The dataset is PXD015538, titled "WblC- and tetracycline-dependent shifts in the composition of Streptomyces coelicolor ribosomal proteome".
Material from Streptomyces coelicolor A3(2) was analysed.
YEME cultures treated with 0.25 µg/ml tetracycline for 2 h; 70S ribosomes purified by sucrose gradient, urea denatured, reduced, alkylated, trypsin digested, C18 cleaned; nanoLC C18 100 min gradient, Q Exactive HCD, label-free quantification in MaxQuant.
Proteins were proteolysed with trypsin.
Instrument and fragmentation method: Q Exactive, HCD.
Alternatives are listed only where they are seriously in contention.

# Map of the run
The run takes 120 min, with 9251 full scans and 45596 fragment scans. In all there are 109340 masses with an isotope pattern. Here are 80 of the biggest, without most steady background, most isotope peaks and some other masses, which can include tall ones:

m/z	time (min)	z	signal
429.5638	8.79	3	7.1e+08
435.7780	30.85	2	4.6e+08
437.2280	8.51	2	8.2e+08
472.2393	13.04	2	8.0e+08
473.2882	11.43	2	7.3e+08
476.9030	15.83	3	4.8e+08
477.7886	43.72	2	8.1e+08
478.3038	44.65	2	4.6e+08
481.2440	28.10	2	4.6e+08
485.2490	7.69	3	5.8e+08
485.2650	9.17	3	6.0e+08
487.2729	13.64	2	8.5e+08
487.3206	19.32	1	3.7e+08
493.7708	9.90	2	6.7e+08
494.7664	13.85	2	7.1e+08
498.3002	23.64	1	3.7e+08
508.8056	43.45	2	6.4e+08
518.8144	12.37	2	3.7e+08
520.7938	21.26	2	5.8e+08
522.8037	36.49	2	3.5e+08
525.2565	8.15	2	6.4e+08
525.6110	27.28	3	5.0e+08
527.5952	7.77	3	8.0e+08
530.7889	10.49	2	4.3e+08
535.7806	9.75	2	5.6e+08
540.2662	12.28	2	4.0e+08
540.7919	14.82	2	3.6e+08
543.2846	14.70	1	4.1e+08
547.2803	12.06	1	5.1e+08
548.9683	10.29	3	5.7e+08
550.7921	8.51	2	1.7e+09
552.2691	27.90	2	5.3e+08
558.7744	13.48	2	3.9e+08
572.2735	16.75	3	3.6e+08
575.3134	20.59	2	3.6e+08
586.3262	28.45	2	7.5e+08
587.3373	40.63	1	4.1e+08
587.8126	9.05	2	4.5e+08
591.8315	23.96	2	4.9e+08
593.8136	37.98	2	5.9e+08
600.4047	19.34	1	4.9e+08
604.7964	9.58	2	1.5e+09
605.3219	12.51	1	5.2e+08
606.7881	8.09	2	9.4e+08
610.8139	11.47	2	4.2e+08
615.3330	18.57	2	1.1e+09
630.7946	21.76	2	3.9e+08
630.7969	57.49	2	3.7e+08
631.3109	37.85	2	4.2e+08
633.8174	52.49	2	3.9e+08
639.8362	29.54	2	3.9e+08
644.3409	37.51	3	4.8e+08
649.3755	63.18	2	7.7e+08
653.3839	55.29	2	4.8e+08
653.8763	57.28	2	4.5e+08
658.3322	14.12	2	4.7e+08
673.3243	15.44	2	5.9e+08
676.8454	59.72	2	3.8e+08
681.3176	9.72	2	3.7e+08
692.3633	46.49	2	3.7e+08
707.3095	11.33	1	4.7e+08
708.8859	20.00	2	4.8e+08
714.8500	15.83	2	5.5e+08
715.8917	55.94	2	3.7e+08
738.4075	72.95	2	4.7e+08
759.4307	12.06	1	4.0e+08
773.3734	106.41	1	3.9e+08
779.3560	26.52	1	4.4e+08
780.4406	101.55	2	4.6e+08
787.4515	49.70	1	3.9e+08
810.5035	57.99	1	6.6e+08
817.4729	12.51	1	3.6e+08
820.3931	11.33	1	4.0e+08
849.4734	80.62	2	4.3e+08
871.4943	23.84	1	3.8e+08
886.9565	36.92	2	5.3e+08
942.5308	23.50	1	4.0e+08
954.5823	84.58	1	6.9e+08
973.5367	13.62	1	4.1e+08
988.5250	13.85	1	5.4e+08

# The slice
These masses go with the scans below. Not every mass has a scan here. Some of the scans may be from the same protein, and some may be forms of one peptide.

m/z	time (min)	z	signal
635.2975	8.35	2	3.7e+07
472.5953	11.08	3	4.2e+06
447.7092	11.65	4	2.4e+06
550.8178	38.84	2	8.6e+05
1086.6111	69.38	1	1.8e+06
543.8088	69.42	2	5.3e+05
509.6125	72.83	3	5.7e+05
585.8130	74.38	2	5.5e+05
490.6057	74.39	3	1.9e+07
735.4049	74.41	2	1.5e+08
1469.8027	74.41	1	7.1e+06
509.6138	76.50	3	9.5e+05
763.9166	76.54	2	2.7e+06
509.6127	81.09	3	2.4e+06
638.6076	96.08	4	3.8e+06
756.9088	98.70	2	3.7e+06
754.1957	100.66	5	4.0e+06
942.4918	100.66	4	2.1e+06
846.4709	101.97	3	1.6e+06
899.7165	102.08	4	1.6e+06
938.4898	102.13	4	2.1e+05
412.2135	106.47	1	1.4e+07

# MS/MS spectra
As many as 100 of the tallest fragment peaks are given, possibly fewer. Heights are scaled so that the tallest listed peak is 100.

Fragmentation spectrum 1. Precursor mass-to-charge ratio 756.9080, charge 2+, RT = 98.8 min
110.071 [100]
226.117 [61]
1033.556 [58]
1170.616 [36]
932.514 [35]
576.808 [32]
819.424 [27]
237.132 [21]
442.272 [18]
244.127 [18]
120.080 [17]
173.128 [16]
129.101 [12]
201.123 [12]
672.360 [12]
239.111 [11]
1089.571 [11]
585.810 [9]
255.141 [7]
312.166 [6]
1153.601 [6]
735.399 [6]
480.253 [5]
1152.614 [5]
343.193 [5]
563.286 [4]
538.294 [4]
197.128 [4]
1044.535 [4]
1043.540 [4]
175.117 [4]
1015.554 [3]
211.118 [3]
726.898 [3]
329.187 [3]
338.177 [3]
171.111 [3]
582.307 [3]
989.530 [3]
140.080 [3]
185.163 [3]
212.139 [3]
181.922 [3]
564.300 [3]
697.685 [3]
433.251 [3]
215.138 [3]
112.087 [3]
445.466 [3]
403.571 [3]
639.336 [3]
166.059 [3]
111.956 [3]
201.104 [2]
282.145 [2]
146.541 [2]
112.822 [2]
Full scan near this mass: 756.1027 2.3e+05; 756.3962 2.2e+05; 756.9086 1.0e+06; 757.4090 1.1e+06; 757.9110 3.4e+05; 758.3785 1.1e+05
Sequence: (carb)-SIVHTLFTEIGPR
Est. probability: 85%
Next best: none
Peak labels: immonium H 110.071 | immonium R-17 112.087 | immonium F 120.080 | int(IG) 171.111 | y1 175.117 | int(TL-18) 197.128 | int(HT-28) 211.118 | int(TL) 215.138 | b2-18 226.117 | int(VH) 237.132 | int(HT) 239.111 | b2 244.127 | y2-17 255.141 | y3-17 312.166 | y3 329.187 | int(VHT) 338.177 | b3 343.193 | y4 442.272 | b4 480.253 | b5-18 563.286 | y10-18(2+) 576.808 | y10(2+) 585.810 | y6 672.360 | y7 819.424 | y8 932.514 | y9-18 1015.554 | y9 1033.556 | y10-18 1152.614 | y10 1170.616

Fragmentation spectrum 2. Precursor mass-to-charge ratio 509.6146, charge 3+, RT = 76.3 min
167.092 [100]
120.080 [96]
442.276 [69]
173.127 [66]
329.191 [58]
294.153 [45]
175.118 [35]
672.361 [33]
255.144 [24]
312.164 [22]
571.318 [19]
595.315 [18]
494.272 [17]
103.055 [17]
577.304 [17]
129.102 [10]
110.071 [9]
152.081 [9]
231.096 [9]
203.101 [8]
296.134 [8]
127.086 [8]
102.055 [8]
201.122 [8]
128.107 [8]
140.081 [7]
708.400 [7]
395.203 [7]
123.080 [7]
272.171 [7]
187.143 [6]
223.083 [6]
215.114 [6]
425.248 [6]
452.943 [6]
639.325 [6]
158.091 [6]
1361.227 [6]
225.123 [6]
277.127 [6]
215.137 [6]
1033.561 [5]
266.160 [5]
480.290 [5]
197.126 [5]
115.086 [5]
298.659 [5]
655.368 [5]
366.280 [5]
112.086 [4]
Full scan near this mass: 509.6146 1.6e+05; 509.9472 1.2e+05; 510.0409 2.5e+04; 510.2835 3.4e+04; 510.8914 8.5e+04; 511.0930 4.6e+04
Sequence: (cam)-SIVHTLFTEIGPR
Est. probability: 35%
Next best: SIVH(cam)TLFTEIGPR - 35%
Peak labels, taking the likeliest candidate: immonium E 102.055 | immonium H 110.071 | immonium R-17 112.086 | immonium F 120.080 | y1-17 158.091 | y1 175.118 | int(TL-28) 187.143 | int(TL-18) 197.126 | int(TE-28) 203.101 | int(TL) 215.137 | int(TE) 231.096 | y2-17 255.144 | y2 272.171 | y3-17 312.164 | y3 329.191 | y4-17 425.248 | y4 442.276 | b4 494.272 | y5 571.318 | b5-18 577.304 | b5 595.315 | y6 672.361 | b6 708.400 | y9 1033.561

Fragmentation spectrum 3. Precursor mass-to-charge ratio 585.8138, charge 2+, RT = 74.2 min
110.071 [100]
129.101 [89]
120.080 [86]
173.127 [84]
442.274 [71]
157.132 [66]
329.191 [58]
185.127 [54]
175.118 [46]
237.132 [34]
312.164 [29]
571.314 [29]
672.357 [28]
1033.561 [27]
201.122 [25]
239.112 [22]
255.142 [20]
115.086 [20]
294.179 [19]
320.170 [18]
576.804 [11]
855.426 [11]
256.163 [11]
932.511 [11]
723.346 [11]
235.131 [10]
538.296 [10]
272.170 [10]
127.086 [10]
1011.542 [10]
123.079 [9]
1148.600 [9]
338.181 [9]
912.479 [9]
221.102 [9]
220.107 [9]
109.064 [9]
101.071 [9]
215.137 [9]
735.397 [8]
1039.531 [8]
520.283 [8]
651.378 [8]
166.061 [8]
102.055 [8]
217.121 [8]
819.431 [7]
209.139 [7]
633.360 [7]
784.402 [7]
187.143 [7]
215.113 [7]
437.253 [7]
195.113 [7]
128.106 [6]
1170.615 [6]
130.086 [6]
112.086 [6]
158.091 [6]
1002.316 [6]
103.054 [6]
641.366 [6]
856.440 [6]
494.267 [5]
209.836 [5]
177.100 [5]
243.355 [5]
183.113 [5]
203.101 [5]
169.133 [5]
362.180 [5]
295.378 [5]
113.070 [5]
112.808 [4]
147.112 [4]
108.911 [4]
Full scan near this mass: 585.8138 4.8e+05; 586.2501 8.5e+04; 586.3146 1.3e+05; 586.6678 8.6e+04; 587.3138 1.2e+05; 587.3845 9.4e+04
Compared with scan 1, this peptide measures about 342.19 Da lighter. Shared peaks include that scan's y1, y3, y4, y6, y7, y8 and y9.
Sequence: HTLFTEIGPR
Est. probability: 99%
Next best: none
Peak labels: immonium E 102.055 | immonium H 110.071 | immonium R-17 112.086 | immonium F 120.080 | y1-17 158.091 | y1 175.118 | int(TL-28) 187.143 | int(TL) 215.137 | b2-18 221.102 | b2 239.112 | y2-17 255.142 | y2 272.170 | y3-17 312.164 | y3 329.191 | y4 442.274 | y5 571.314 | p-18(2+) 576.804 | y6 672.357 | y7 819.431 | y8 932.511 | y9 1033.561 | p 1170.615

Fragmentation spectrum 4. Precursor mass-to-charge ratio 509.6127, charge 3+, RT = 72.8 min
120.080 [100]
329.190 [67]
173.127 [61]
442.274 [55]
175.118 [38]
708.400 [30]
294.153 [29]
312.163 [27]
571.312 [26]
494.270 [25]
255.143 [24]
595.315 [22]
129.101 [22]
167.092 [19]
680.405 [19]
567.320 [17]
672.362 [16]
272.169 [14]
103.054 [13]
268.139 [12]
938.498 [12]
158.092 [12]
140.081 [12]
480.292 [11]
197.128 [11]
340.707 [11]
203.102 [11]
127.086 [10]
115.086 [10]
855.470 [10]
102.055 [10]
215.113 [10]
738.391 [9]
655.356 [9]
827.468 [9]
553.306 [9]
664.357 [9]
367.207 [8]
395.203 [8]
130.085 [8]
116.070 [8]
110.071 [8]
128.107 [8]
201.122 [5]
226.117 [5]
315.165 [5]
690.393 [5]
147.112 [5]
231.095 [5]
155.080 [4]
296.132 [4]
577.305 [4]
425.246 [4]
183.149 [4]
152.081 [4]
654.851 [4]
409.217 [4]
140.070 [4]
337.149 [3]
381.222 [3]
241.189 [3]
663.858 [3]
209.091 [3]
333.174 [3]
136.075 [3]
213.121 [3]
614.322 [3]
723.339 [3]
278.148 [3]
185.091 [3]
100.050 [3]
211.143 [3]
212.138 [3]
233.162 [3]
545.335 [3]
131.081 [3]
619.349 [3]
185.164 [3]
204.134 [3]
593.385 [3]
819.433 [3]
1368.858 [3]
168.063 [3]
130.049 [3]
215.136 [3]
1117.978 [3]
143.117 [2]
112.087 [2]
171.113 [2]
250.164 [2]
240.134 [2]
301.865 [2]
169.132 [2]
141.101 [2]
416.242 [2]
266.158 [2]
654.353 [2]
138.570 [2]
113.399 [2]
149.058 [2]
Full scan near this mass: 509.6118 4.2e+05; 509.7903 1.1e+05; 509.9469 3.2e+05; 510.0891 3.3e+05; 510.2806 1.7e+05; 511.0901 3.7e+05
Against scan 1, this peptide measures about 14.01 Da heavier. Shared peaks include scan 1's y1, y3, y4, y6 and y7. Moved by the same mass: that scan's b4 to 494.270.
Sequence: SIVH(cam)TLFTEIGPR
Est. probability: 85%
Next best: none
Peak labels: immonium E 102.055 | immonium H 110.071 | immonium R-17 112.087 | immonium F 120.080 | int(GP-28) 127.086 | int(IG-28) 143.117 | int(GP) 155.080 | y1-17 158.092 | int(IG) 171.113 | a2 173.127 | y1 175.118 | int(TL-18) 197.128 | b2 201.122 | int(TE-28) 203.102 | int(TL) 215.136 | int(TE) 231.095 | y2-17 255.143 | int(VH(cam)-28) 266.158 | int(H(cam)T-28) 268.139 | y2 272.169 | int(VH(cam)) 294.153 | int(H(cam)T) 296.132 | y3-17 312.163 | y3 329.190 | int(VH(cam)T) 395.203 | int(H(cam)TL) 409.217 | y4-17 425.246 | y4 442.274 | b4 494.270 | y5-18 553.306 | a5 567.320 | y5 571.312 | b5-18 577.305 | b5 595.315 | y10(2+) 614.322 | y6-18 654.353 | y11-18(2+) 654.851 | y11(2+) 663.858 | y6 672.362 | a6 680.405 | b6-18 690.393 | b6 708.400 | y7 819.433 | a7 827.468 | b7 855.470 | b8-18 938.498

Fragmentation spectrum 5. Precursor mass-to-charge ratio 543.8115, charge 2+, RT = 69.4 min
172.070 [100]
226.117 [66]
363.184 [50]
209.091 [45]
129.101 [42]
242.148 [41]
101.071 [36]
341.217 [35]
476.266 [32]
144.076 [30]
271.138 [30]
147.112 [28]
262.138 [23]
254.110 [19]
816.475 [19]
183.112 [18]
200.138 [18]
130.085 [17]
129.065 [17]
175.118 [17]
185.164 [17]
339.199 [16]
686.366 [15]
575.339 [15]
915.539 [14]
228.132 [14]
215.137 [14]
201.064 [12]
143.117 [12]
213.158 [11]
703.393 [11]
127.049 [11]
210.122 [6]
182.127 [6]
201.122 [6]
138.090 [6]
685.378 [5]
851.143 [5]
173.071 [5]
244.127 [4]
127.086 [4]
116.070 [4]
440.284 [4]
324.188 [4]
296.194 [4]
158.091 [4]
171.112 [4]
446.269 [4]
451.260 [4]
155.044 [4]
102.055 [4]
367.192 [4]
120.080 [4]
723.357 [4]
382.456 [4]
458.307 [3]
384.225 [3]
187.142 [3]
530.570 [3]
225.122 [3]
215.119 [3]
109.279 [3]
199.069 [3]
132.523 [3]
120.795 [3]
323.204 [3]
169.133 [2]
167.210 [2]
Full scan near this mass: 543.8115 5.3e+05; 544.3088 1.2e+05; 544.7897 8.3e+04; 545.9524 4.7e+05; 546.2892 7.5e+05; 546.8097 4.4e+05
Sequence: (carb)-QVLQVITDK
Est. probability: 85%
Next best: none
Peak labels: immonium Q 101.071 | y1-18 129.101 | y1-17 130.085 | a1 144.076 | y1 147.112 | b1 172.070 | b1+i 173.071 | int(VL-28) 185.164 | int(IT-28) 187.142 | int(QV-28) 200.138 | int(VL) 213.158 | int(IT) 215.137 | int(QV) 228.132 | int(LQ) 242.148 | y2-18 244.127 | b2-17 254.110 | y2 262.138 | b2 271.138 | int(VLQ) 341.217 | y3 363.184 | b3-17 367.192 | b3 384.225 | int(VLQV) 440.284 | y4 476.266 | y5 575.339 | y6-18 685.378 | y6-17 686.366 | y6 703.393 | y7 816.475 | y8 915.539

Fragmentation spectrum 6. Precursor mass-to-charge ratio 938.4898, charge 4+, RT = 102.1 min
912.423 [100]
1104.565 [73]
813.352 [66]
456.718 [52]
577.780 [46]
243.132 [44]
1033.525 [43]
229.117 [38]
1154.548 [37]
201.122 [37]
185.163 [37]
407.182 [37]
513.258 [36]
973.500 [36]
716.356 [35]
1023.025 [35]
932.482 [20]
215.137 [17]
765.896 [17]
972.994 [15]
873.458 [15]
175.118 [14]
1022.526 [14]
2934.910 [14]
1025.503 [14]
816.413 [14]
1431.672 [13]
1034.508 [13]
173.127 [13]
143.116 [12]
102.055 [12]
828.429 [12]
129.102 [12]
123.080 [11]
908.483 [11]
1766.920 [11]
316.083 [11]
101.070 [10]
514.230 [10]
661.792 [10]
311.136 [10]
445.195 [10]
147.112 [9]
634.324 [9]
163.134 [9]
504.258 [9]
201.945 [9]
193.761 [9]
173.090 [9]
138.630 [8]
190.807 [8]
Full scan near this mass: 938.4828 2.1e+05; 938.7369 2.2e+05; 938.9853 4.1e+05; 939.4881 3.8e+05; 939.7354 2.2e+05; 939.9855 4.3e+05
Sequence: IGNRRGDNAPMAVIELVEALTVAQQATGEAEAATKR
Est. probability: 90%
Next best: none
Peak labels: immonium Q 101.070 | immonium E 102.055 | a2 143.116 | y1 175.118 | y14(2+) 716.356 | y15(2+) 765.896 | y16(2+) 816.413 | y18(2+) 908.483 | y9 932.482 | y19(2+) 972.994 | y20(2+) 1022.526 | y20(2+)+i 1023.025 | y10 1033.525 | b10-17 1034.508 | y11 1104.565

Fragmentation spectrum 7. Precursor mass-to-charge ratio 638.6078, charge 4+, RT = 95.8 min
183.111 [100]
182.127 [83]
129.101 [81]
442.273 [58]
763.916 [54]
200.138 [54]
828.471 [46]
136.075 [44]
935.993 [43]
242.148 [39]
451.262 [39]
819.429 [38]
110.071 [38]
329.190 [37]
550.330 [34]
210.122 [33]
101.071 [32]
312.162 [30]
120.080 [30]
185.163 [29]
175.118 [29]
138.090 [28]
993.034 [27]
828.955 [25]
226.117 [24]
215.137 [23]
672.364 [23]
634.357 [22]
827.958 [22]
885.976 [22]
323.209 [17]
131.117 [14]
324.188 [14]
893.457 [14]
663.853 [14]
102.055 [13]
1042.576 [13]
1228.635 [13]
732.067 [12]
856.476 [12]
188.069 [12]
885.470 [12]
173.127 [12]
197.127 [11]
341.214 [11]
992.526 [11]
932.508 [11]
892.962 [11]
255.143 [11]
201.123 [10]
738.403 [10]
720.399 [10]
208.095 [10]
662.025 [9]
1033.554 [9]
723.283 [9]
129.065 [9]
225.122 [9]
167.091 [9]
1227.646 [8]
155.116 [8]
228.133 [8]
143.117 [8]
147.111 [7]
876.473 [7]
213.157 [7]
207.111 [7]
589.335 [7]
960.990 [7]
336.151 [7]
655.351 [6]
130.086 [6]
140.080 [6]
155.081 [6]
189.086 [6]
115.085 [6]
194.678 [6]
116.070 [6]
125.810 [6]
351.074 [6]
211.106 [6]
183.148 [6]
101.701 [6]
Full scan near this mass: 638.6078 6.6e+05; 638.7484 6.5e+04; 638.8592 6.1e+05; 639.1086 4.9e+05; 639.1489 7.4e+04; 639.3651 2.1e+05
Compared with scan 4, this peptide measures about 1024.59 Da heavier. Recurring here: that scan's y1, y3, y4, y6, y7 and y11(2+).
Sequence: QVLQVITDKSIVH(cam)TLFTEIGPR
Est. probability: 75%
Next best: none
Peak labels: a1 101.071 | immonium E 102.055 | immonium H 110.071 | immonium F 120.080 | int(GP) 155.081 | int(SI-28) 173.127 | y1 175.118 | int(SI-18) 183.111 | int(VL-28) 185.163 | int(IT-18) 197.127 | a2 200.138 | int(SI) 201.123 | b2-18 210.122 | b2-17 211.106 | int(VL) 213.157 | int(IT) 215.137 | b2 228.133 | int(LQ) 242.148 | y2-17 255.143 | y3-17 312.162 | b3-18 323.209 | b3-17 324.188 | y3 329.190 | b3 341.214 | y4 442.273 | b4-18 451.262 | b5-18 550.330 | p-17(4+) 634.357 | y11-17(2+) 655.351 | y17(3+) 662.025 | y11(2+) 663.853 | y6 672.364 | y12(2+) 720.399 | y13(2+) 763.916 | y7 819.429 | y14(2+) 827.958 | y15-18(2+) 876.473 | y15(2+) 885.470 | y15(2+)+i 885.976 | y8 932.508 | y16(2+) 935.993 | y17(2+) 992.526 | y9 1033.554 | y10 1227.646

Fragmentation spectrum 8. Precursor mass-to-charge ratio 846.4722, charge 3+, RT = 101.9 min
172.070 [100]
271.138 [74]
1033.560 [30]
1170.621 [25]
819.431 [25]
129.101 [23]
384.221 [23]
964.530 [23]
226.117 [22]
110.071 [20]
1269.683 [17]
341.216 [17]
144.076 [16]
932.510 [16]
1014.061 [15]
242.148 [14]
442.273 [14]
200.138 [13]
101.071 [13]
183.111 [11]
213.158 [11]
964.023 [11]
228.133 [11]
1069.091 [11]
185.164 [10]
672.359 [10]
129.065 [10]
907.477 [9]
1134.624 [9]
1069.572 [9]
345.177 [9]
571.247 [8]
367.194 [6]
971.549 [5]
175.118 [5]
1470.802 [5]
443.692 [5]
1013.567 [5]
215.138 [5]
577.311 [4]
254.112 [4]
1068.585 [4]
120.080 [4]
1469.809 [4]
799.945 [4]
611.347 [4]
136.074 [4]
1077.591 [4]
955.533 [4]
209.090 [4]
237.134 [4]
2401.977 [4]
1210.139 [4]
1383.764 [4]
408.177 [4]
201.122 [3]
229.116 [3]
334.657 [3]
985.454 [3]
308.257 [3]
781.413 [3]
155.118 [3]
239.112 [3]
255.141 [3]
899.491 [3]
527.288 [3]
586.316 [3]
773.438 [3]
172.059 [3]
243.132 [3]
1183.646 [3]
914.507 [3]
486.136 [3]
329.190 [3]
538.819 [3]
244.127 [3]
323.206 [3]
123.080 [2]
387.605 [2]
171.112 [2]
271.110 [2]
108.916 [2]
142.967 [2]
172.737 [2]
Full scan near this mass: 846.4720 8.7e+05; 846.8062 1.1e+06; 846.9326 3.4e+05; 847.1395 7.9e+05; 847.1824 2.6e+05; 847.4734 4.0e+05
Relative to scan 1, the neutral mass is about 1024.59 Da heavier. Shared peaks include scan 1's y1, y3, y4, y6, y7, y8, y9 and y10.
Sequence: (carb)-QVLQVITDKSIVHTLFTEIGPR
Est. probability: 90%
Next best: none
Peak labels: immonium Q 101.071 | immonium H 110.071 | immonium F 120.080 | a1 144.076 | int(IG) 171.112 | b1 172.070 | y1 175.118 | int(SI-18) 183.111 | int(VL-28) 185.164 | int(QV-28) 200.138 | int(SI) 201.122 | int(VL) 213.158 | int(IT) 215.138 | int(QV) 228.133 | int(VH) 237.134 | int(HT) 239.112 | int(LQ) 242.148 | int(EI) 243.132 | int(DK) 244.127 | b2-17 254.112 | y2-17 255.141 | b2 271.138 | y3 329.190 | int(VLQ) 341.216 | int(TDK) 345.177 | b3-17 367.194 | b3 384.221 | y4 442.273 | b5 611.347 | y6 672.359 | y7 819.431 | y16(2+) 907.477 | y8-18 914.507 | y8 932.510 | y17(2+) 964.023 | y17(2+)+i 964.530 | y18(2+) 1013.567 | y9 1033.560 | b9 1068.585 | y19-17(2+) 1069.091 | y19(2+) 1077.591 | y10 1170.621 | y11 1269.683 | y13 1469.809 | y13+i 1470.802

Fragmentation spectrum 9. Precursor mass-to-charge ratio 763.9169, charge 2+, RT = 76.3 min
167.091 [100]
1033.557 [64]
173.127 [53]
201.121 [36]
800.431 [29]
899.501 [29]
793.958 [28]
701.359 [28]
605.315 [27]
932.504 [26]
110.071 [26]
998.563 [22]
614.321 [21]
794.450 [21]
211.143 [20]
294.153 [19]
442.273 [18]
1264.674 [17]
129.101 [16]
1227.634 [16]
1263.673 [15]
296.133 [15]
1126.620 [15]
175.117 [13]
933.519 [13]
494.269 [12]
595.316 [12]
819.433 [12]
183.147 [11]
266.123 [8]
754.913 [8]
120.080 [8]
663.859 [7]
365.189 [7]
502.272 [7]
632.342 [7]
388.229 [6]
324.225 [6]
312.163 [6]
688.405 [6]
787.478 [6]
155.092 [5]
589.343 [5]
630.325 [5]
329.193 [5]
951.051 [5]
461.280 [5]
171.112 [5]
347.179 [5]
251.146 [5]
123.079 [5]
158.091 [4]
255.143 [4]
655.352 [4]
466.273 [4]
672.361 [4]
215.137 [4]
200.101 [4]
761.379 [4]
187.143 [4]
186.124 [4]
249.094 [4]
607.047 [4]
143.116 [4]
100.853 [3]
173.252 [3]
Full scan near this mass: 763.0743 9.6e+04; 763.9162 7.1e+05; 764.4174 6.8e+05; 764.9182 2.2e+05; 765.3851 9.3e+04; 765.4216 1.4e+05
The same neutral mass as scan 4, in a different charge state, but 3 min later. Recurring here: scan 4's b5, y1, y3, y4, y6, y7, y10(2+) and y11(2+).
Sequence: SIVH(cam)TLFTEIGPR
Est. probability: 90%
Next best: none
Peak labels: immonium H 110.071 | immonium F 120.080 | int(IG-28) 143.116 | y1-17 158.091 | int(IG) 171.112 | a2 173.127 | y1 175.117 | int(TL-28) 187.143 | b2 201.121 | int(TL) 215.137 | y2-17 255.143 | int(VH(cam)) 294.153 | int(H(cam)T) 296.133 | y3-17 312.163 | y3 329.193 | y4 442.273 | a4 466.273 | b4 494.269 | b5 595.316 | y10-18(2+) 605.315 | y10(2+) 614.321 | y11(2+) 663.859 | y6 672.361 | p-18(2+) 754.913 | y7 819.433 | y8 932.504 | y9 1033.557 | y10 1227.634

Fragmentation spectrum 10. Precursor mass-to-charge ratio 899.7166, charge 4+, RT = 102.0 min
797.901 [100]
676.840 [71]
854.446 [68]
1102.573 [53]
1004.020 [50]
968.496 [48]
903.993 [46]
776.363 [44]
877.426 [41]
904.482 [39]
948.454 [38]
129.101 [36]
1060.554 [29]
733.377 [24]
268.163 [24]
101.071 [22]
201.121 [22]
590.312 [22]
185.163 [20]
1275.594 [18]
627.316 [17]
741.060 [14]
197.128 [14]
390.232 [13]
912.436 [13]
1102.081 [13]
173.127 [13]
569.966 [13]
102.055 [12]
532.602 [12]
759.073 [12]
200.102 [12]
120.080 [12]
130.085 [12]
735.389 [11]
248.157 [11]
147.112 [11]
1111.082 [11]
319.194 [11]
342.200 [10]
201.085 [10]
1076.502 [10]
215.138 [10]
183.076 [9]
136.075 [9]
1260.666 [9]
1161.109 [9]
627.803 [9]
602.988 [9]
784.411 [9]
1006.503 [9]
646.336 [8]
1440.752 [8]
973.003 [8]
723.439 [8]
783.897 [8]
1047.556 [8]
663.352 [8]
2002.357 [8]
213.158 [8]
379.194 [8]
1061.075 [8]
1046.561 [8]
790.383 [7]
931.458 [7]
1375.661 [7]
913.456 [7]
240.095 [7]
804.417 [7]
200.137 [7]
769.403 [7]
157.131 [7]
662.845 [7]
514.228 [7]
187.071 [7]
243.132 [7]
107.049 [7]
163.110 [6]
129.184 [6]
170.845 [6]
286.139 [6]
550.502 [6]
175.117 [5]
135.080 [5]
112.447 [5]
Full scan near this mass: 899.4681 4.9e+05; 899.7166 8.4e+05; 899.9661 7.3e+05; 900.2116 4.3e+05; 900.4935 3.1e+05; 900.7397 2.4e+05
Sequence: IGNRRGDNAPMAVIELVEALTVAQQATGEAEAATK via the M+1 peak
Est. probability: 98%
Next best: none
Peak labels: immonium Q 101.071 | immonium E 102.055 | y1-18 129.101 | y1-17 130.085 | y1 147.112 | int(TV-28) 173.127 | int(EA-18) 183.076 | int(VI-28) 185.163 | int(GE) 187.071 | int(LT-18) 197.128 | int(AQ) 200.102 | int(EA) 201.085 | int(TV) 201.121 | int(VI) 213.158 | int(LT) 215.138 | int(IE) 243.132 | y2 248.157 | y3 319.194 | int(VIE) 342.200 | y4 390.232 | b16(3+) 569.966 | y6 590.312 | b17(3+) 602.988 | b12(2+) 627.316 | b13(2+) 676.840 | b14(2+) 733.377 | b21(3+) 741.060 | b7 769.403 | y8 776.363 | b15(2+) 797.901 | b16(2+) 854.446 | y9 877.426 | b17(2+) 903.993 | y10 948.454 | b18(2+) 968.496 | b19(2+) 1004.020 | b20(2+) 1060.554 | y11 1076.502 | b21-18(2+) 1102.081 | b21-17(2+) 1102.573 | b21(2+) 1111.082 | y13 1275.594

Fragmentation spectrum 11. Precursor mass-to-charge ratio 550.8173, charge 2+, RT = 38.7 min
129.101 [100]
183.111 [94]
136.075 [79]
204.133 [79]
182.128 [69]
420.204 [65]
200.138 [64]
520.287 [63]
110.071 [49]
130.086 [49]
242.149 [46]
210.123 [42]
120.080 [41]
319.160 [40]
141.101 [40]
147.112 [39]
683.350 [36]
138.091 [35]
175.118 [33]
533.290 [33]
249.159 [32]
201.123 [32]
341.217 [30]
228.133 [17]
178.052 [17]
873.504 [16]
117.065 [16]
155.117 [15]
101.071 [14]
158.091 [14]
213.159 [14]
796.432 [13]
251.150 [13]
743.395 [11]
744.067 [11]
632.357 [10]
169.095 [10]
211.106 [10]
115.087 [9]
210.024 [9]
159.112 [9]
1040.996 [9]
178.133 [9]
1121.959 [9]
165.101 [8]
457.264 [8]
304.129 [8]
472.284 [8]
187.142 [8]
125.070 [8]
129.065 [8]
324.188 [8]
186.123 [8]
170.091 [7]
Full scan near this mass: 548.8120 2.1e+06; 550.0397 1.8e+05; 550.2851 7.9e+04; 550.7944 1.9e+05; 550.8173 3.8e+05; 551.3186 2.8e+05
Sequence: QVLQVITD(cam)K
Est. probability: 75%
Next best: none
Peak labels: a1 101.071 | y1-18 129.101 | y1-17 130.086 | y1 147.112 | a2 200.138 | b2-18 210.123 | b2-17 211.106 | b2 228.133 | y2 319.160 | b3-17 324.188 | b3 341.217 | y3 420.204 | y4 533.290 | y5 632.357 | y6-17 743.395 | y7 873.504

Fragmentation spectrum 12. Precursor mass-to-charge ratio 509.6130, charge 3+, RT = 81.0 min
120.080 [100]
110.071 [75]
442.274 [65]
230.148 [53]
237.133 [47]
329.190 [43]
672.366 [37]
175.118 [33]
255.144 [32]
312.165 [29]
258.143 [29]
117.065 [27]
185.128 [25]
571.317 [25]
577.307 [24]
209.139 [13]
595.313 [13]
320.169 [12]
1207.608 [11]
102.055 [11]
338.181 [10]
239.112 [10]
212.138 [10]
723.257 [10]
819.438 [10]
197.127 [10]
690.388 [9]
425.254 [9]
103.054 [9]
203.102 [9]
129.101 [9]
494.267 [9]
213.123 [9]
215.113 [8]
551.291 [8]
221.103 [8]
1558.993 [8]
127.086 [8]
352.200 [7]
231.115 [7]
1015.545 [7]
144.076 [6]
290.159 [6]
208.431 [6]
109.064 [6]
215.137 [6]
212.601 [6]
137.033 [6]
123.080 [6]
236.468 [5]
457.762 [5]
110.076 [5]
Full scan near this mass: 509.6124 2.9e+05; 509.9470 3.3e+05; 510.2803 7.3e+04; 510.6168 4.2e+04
Same precursor as scan 4, but 8 min later. A modification may sit on another residue here, which would move the fragments between the two sites. Shared peaks include scan 4's b4, b5, y1, y3, y4, y5, y6 and y7.
Sequence: (cam)-SIVHTLFTEIGPR
Est. probability: 70%
Next best: none
Peak labels: immonium E 102.055 | immonium H 110.071 | a1 117.065 | immonium F 120.080 | y1 175.118 | int(TL-18) 197.127 | int(VH-28) 209.139 | int(TL) 215.137 | int(HT-18) 221.103 | a2 230.148 | int(VH) 237.133 | int(HT) 239.112 | y2-17 255.144 | b2 258.143 | y3-17 312.165 | int(VHT-18) 320.169 | y3 329.190 | int(VHT) 338.181 | y4-17 425.254 | y4 442.274 | y8-18(2+) 457.762 | b4 494.267 | y5 571.317 | b5-18 577.307 | b5 595.313 | y6 672.366 | b6-18 690.388 | y7 819.438 | y9-18 1015.545

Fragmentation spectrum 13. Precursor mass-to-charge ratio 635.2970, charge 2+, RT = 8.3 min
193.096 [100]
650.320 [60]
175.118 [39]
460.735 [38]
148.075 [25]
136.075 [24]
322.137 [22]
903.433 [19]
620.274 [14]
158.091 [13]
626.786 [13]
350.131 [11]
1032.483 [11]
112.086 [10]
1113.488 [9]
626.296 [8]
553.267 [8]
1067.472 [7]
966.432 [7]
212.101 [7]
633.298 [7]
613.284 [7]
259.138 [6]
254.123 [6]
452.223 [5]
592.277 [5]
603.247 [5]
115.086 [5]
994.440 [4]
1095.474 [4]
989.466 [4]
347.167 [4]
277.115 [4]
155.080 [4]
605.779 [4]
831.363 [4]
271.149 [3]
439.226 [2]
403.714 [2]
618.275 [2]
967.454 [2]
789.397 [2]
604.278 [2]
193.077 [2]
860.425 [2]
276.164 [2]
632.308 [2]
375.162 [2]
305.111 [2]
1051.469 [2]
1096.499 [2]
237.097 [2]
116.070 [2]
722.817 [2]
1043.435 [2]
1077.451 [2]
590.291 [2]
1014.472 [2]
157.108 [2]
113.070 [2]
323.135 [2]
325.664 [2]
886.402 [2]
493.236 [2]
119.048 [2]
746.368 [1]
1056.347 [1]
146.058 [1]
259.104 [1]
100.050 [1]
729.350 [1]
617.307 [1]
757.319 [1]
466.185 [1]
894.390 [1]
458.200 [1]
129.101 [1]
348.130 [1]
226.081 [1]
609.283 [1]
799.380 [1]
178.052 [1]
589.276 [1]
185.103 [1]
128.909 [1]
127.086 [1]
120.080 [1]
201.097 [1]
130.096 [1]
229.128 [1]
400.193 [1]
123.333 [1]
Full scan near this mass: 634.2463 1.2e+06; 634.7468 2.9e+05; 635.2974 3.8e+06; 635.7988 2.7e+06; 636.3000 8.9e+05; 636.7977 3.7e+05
Sequence: (cam)-YENRPGGYTR
Est. probability: 75%
Next best: none
Peak labels: immonium R-17 112.086 | int(PG-28) 127.086 | immonium Y 136.075 | int(PG) 155.080 | y1-18 157.108 | y1-17 158.091 | y1 175.118 | a1 193.096 | int(PGG) 212.101 | y2-17 259.138 | int(NR) 271.149 | y2 276.164 | a2 322.137 | y6(2+) 325.664 | b2 350.131 | int(PGGY) 375.162 | int(ENR) 400.193 | y7(2+) 403.714 | y3 439.226 | y8-17(2+) 452.223 | y8(2+) 460.735 | y5 553.267 | a4 592.277 | b4-17 603.247 | b4 620.274 | p-18(2+) 626.296 | p-17(2+) 626.786 | y6-18 632.308 | y6-17 633.298 | y6 650.320 | b6-17 757.319 | y7-17 789.397 | b7 831.363 | y8-17 903.433 | a8 966.432 | b8 994.440 | y9-17 1032.483 | b9 1095.474

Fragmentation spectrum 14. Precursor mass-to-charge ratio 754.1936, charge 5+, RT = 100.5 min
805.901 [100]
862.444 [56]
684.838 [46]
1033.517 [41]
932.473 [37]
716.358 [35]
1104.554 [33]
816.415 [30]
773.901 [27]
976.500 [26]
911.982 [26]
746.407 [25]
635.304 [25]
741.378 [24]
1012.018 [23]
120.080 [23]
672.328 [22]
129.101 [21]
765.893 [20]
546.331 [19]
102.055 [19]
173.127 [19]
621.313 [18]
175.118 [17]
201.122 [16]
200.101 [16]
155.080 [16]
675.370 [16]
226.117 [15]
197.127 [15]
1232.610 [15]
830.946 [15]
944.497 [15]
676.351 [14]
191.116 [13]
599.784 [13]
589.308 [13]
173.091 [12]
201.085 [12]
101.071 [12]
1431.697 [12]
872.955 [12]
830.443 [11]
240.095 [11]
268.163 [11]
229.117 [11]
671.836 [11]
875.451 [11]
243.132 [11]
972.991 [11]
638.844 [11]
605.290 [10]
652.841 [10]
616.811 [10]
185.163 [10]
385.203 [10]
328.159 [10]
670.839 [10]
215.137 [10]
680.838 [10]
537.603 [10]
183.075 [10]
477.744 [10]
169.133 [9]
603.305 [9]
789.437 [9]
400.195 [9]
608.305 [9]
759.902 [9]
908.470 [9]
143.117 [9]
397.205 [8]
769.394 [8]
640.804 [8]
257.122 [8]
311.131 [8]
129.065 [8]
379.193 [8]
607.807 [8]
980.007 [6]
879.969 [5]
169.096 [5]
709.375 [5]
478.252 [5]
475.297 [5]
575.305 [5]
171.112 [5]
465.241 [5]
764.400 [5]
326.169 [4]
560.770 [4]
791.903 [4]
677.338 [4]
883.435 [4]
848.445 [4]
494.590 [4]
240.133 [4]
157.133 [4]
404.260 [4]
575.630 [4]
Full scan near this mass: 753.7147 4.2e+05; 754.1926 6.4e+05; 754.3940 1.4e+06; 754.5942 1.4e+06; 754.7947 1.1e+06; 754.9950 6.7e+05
Compared with scan 6, the neutral mass is about 16.00 Da heavier. Recurring here: scan 6's y9, y10, y11, y14(2+), y15(2+), y16(2+), y18(2+) and y19(2+).
Sequence: IGNRRGDNAPM(ox)AVIELVEALTVAQQATGEAEAATKR
Est. probability: 99%
Next best: none
Peak labels: immonium Q 101.071 | immonium E 102.055 | a2 143.117 | int(AT-18) 155.080 | int(AP) 169.096 | b2 171.112 | int(AT) 173.091 | int(TV-28) 173.127 | y1 175.118 | int(EA-18) 183.075 | int(LT-18) 197.127 | int(AQ) 200.101 | int(EA) 201.085 | int(TV) 201.122 | int(LT) 215.137 | int(VE) 229.117 | int(IE) 243.132 | int(QQ) 257.122 | int(AQQ) 328.159 | b7(2+) 385.203 | b11(3+) 400.195 | y3 404.260 | y4 475.297 | b9(2+) 477.744 | b14(3+) 494.590 | b15(3+) 537.603 | y5 546.331 | b16(3+) 575.305 | b11(2+) 599.784 | y12-18(2+) 607.807 | y12-17(2+) 608.305 | y12(2+) 616.811 | b12(2+) 635.304 | y13-18(2+) 671.836 | y13-17(2+) 672.328 | y6 675.370 | y13(2+) 680.838 | b13(2+) 684.838 | y14(2+) 716.358 | b14(2+) 741.378 | y7 746.407 | y15(2+) 765.893 | b7 769.394 | b15(2+) 805.901 | y16(2+) 816.415 | b16(2+) 862.444 | y17(2+) 872.955 | y8 875.451 | b8 883.435 | y18(2+) 908.470 | b17(2+) 911.982 | y9 932.473 | y19(2+) 972.991 | b18(2+) 976.500 | b19(2+) 1012.018 | y10 1033.517 | y11 1104.554 | y12 1232.610 | y14 1431.697

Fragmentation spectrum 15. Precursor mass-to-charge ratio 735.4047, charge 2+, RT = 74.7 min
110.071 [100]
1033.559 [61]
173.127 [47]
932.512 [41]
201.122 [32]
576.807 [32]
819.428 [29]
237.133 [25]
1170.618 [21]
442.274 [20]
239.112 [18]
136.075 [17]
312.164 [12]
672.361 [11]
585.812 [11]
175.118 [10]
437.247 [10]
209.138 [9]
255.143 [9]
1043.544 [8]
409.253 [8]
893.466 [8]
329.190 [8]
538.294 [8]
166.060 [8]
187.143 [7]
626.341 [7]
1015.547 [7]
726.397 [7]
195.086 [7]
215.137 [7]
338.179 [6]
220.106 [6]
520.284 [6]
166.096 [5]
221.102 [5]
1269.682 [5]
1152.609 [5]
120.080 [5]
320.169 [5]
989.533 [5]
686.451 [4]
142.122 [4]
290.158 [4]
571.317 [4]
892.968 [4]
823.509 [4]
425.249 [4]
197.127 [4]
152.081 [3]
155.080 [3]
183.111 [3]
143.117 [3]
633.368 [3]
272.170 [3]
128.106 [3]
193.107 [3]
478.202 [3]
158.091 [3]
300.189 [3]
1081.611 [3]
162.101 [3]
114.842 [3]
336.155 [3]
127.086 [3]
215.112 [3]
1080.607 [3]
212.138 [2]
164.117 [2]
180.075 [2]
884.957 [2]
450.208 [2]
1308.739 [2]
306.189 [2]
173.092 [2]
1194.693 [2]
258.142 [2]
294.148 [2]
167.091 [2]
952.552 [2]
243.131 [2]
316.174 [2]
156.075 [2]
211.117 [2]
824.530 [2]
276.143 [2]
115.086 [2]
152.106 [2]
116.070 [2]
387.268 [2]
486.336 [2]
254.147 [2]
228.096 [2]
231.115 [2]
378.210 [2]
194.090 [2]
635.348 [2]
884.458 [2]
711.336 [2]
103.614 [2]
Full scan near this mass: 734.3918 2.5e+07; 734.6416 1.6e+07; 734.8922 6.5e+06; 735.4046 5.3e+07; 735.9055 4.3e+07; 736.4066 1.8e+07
Against scan 4, this peptide measures about 57.02 Da lighter. The peaks in common include scan 4's b2, y1, y2, y3, y4, y5, y6 and y7. Shifted by that mass, divided by the ion's charge: that scan's b4 to 437.247, b5 to 538.294, y10(2+) to 585.812, y11(2+) to 635.348.
Sequence: SIVHTLFTEIGPR
Est. probability: 99%
Next best: none
Peak labels: immonium H 110.071 | immonium F 120.080 | int(GP-28) 127.086 | int(GP) 155.080 | y1-17 158.091 | a2 173.127 | y1 175.118 | b2-18 183.111 | b2 201.122 | int(VH-28) 209.138 | int(HT-28) 211.117 | int(HT-18) 221.102 | int(VH) 237.133 | int(HT) 239.112 | int(EI) 243.131 | y2-17 255.143 | y2 272.170 | b3 300.189 | y3-17 312.164 | int(VHT-18) 320.169 | y3 329.190 | int(VHT) 338.179 | a4 409.253 | y4-17 425.249 | b4 437.247 | y4 442.274 | b5-18 520.284 | b5 538.294 | y5 571.317 | y10-18(2+) 576.807 | y10(2+) 585.812 | y11-18(2+) 626.341 | b6-18 633.368 | y11(2+) 635.348 | y6 672.361 | p-18(2+) 726.397 | y7 819.428 | y8 932.512 | y9-18 1015.547 | y9 1033.559 | y10-18 1152.609 | y10 1170.618 | y11 1269.682
Another precursor seems to contribute: LTSGIEVTAYIPGEGHNLQEHSIVLVR, charge 4, m/z 733.89; its peaks: b2 215.137 | y3 387.268 | y4 486.336 | y6 686.451 | y7 823.509 | y8 952.552 | y9 1080.607

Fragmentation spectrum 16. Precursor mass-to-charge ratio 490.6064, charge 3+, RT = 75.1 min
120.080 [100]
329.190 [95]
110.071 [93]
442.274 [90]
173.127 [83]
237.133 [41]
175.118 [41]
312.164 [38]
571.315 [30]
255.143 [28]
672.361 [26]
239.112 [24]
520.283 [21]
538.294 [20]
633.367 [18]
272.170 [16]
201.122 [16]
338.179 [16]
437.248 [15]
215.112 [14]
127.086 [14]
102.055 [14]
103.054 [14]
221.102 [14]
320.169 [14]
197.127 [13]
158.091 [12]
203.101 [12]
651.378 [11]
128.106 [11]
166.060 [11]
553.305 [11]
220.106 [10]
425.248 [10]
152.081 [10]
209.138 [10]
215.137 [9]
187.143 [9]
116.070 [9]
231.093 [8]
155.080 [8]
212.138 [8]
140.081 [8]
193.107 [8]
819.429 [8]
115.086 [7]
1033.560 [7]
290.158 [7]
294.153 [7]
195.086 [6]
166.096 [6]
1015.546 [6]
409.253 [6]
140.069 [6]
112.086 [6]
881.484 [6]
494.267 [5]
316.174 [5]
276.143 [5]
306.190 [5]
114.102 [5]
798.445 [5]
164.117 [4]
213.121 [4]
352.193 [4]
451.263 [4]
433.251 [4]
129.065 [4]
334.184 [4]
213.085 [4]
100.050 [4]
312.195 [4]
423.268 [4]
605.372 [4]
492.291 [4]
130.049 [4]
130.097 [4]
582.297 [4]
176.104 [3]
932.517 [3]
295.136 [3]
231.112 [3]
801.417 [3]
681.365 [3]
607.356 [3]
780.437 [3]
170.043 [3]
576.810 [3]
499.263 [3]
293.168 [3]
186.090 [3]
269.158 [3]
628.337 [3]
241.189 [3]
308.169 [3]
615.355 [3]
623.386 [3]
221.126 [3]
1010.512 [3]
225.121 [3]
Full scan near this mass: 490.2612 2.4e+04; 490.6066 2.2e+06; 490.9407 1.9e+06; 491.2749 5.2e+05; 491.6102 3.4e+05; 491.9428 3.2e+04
Same neutral mass as scan 15, in a different charge state and at about the same time. Shared peaks include that scan's y2, y3, y4, y5, y6, y7, y8 and y9.
Sequence: SIVHTLFTEIGPR
Est. probability: 95%
Next best: none
Peak labels: immonium E 102.055 | immonium H 110.071 | immonium R-17 112.086 | immonium F 120.080 | int(GP-28) 127.086 | int(GP) 155.080 | y1-17 158.091 | a2 173.127 | y1 175.118 | int(TL-28) 187.143 | int(TL-18) 197.127 | b2 201.122 | int(VH-28) 209.138 | int(TL) 215.137 | int(HT-18) 221.102 | int(VH) 237.133 | int(HT) 239.112 | y2-17 255.143 | y2 272.170 | y3-17 312.164 | int(VHT-18) 320.169 | y3 329.190 | int(HTL-18) 334.184 | int(VHT) 338.179 | int(HTL) 352.193 | a4 409.253 | y4-17 425.248 | b4 437.248 | y4 442.274 | int(IVHT) 451.263 | int(HTLF) 499.263 | b5-18 520.283 | b5 538.294 | y5-18 553.305 | y5 571.315 | y10-18(2+) 576.810 | a6 623.386 | b6-18 633.367 | b6 651.378 | y6 672.361 | b7-18 780.437 | b7 798.445 | y7-18 801.417 | y7 819.429 | b8-18 881.484 | y8 932.517 | y9-18 1015.546 | y9 1033.560

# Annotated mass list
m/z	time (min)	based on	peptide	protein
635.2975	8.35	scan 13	(cam)-YENRPGGYTR (uncertain)	rplQ, if the peptide is right
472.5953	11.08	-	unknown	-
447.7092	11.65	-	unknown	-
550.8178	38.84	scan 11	QVLQVITD(cam)K (uncertain)	rplQ, if the peptide is right
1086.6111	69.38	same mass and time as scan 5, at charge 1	(carb)-QVLQVITDK	rplQ
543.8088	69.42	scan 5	(carb)-QVLQVITDK	rplQ
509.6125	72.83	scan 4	SIVH(cam)TLFTEIGPR	rplQ
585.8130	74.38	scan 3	HTLFTEIGPR	rplQ
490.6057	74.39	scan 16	SIVHTLFTEIGPR	rplQ
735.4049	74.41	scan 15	SIVHTLFTEIGPR	rplQ
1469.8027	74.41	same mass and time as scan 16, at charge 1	SIVHTLFTEIGPR	rplQ
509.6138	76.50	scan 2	(cam)-SIVHTLFTEIGPR (only a guess)	rplQ, if the peptide is right
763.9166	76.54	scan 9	SIVH(cam)TLFTEIGPR	rplQ
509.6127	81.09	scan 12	(cam)-SIVHTLFTEIGPR (uncertain)	rplQ, if the peptide is right
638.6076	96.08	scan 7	QVLQVITDKSIVH(cam)TLFTEIGPR (uncertain)	rplQ, if the peptide is right
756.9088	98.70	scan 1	(carb)-SIVHTLFTEIGPR	rplQ
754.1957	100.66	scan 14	IGNRRGDNAPM(ox)AVIELVEALTVAQQATGEAEAATKR	rplQ
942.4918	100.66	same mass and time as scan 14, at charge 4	IGNRRGDNAPM(ox)AVIELVEALTVAQQATGEAEAATKR	rplQ
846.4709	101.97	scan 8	(carb)-QVLQVITDKSIVHTLFTEIGPR	rplQ
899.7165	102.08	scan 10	IGNRRGDNAPMAVIELVEALTVAQQATGEAEAATK via the M+1 peak	rplQ
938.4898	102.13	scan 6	IGNRRGDNAPMAVIELVEALTVAQQATGEAEAATKR	rplQ
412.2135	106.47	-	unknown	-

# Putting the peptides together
- Scans 1, 3, 4, 5, 6, 8, 9, 10, 14, 15 and 16: 6 peptides of Large ribosomal subunit protein bL17 (rplQ, O86775). These scans cover residues 65-86 and 100-135 of its 168 residues. Scans 2, 7, 11, 12 and 13 may belong here too.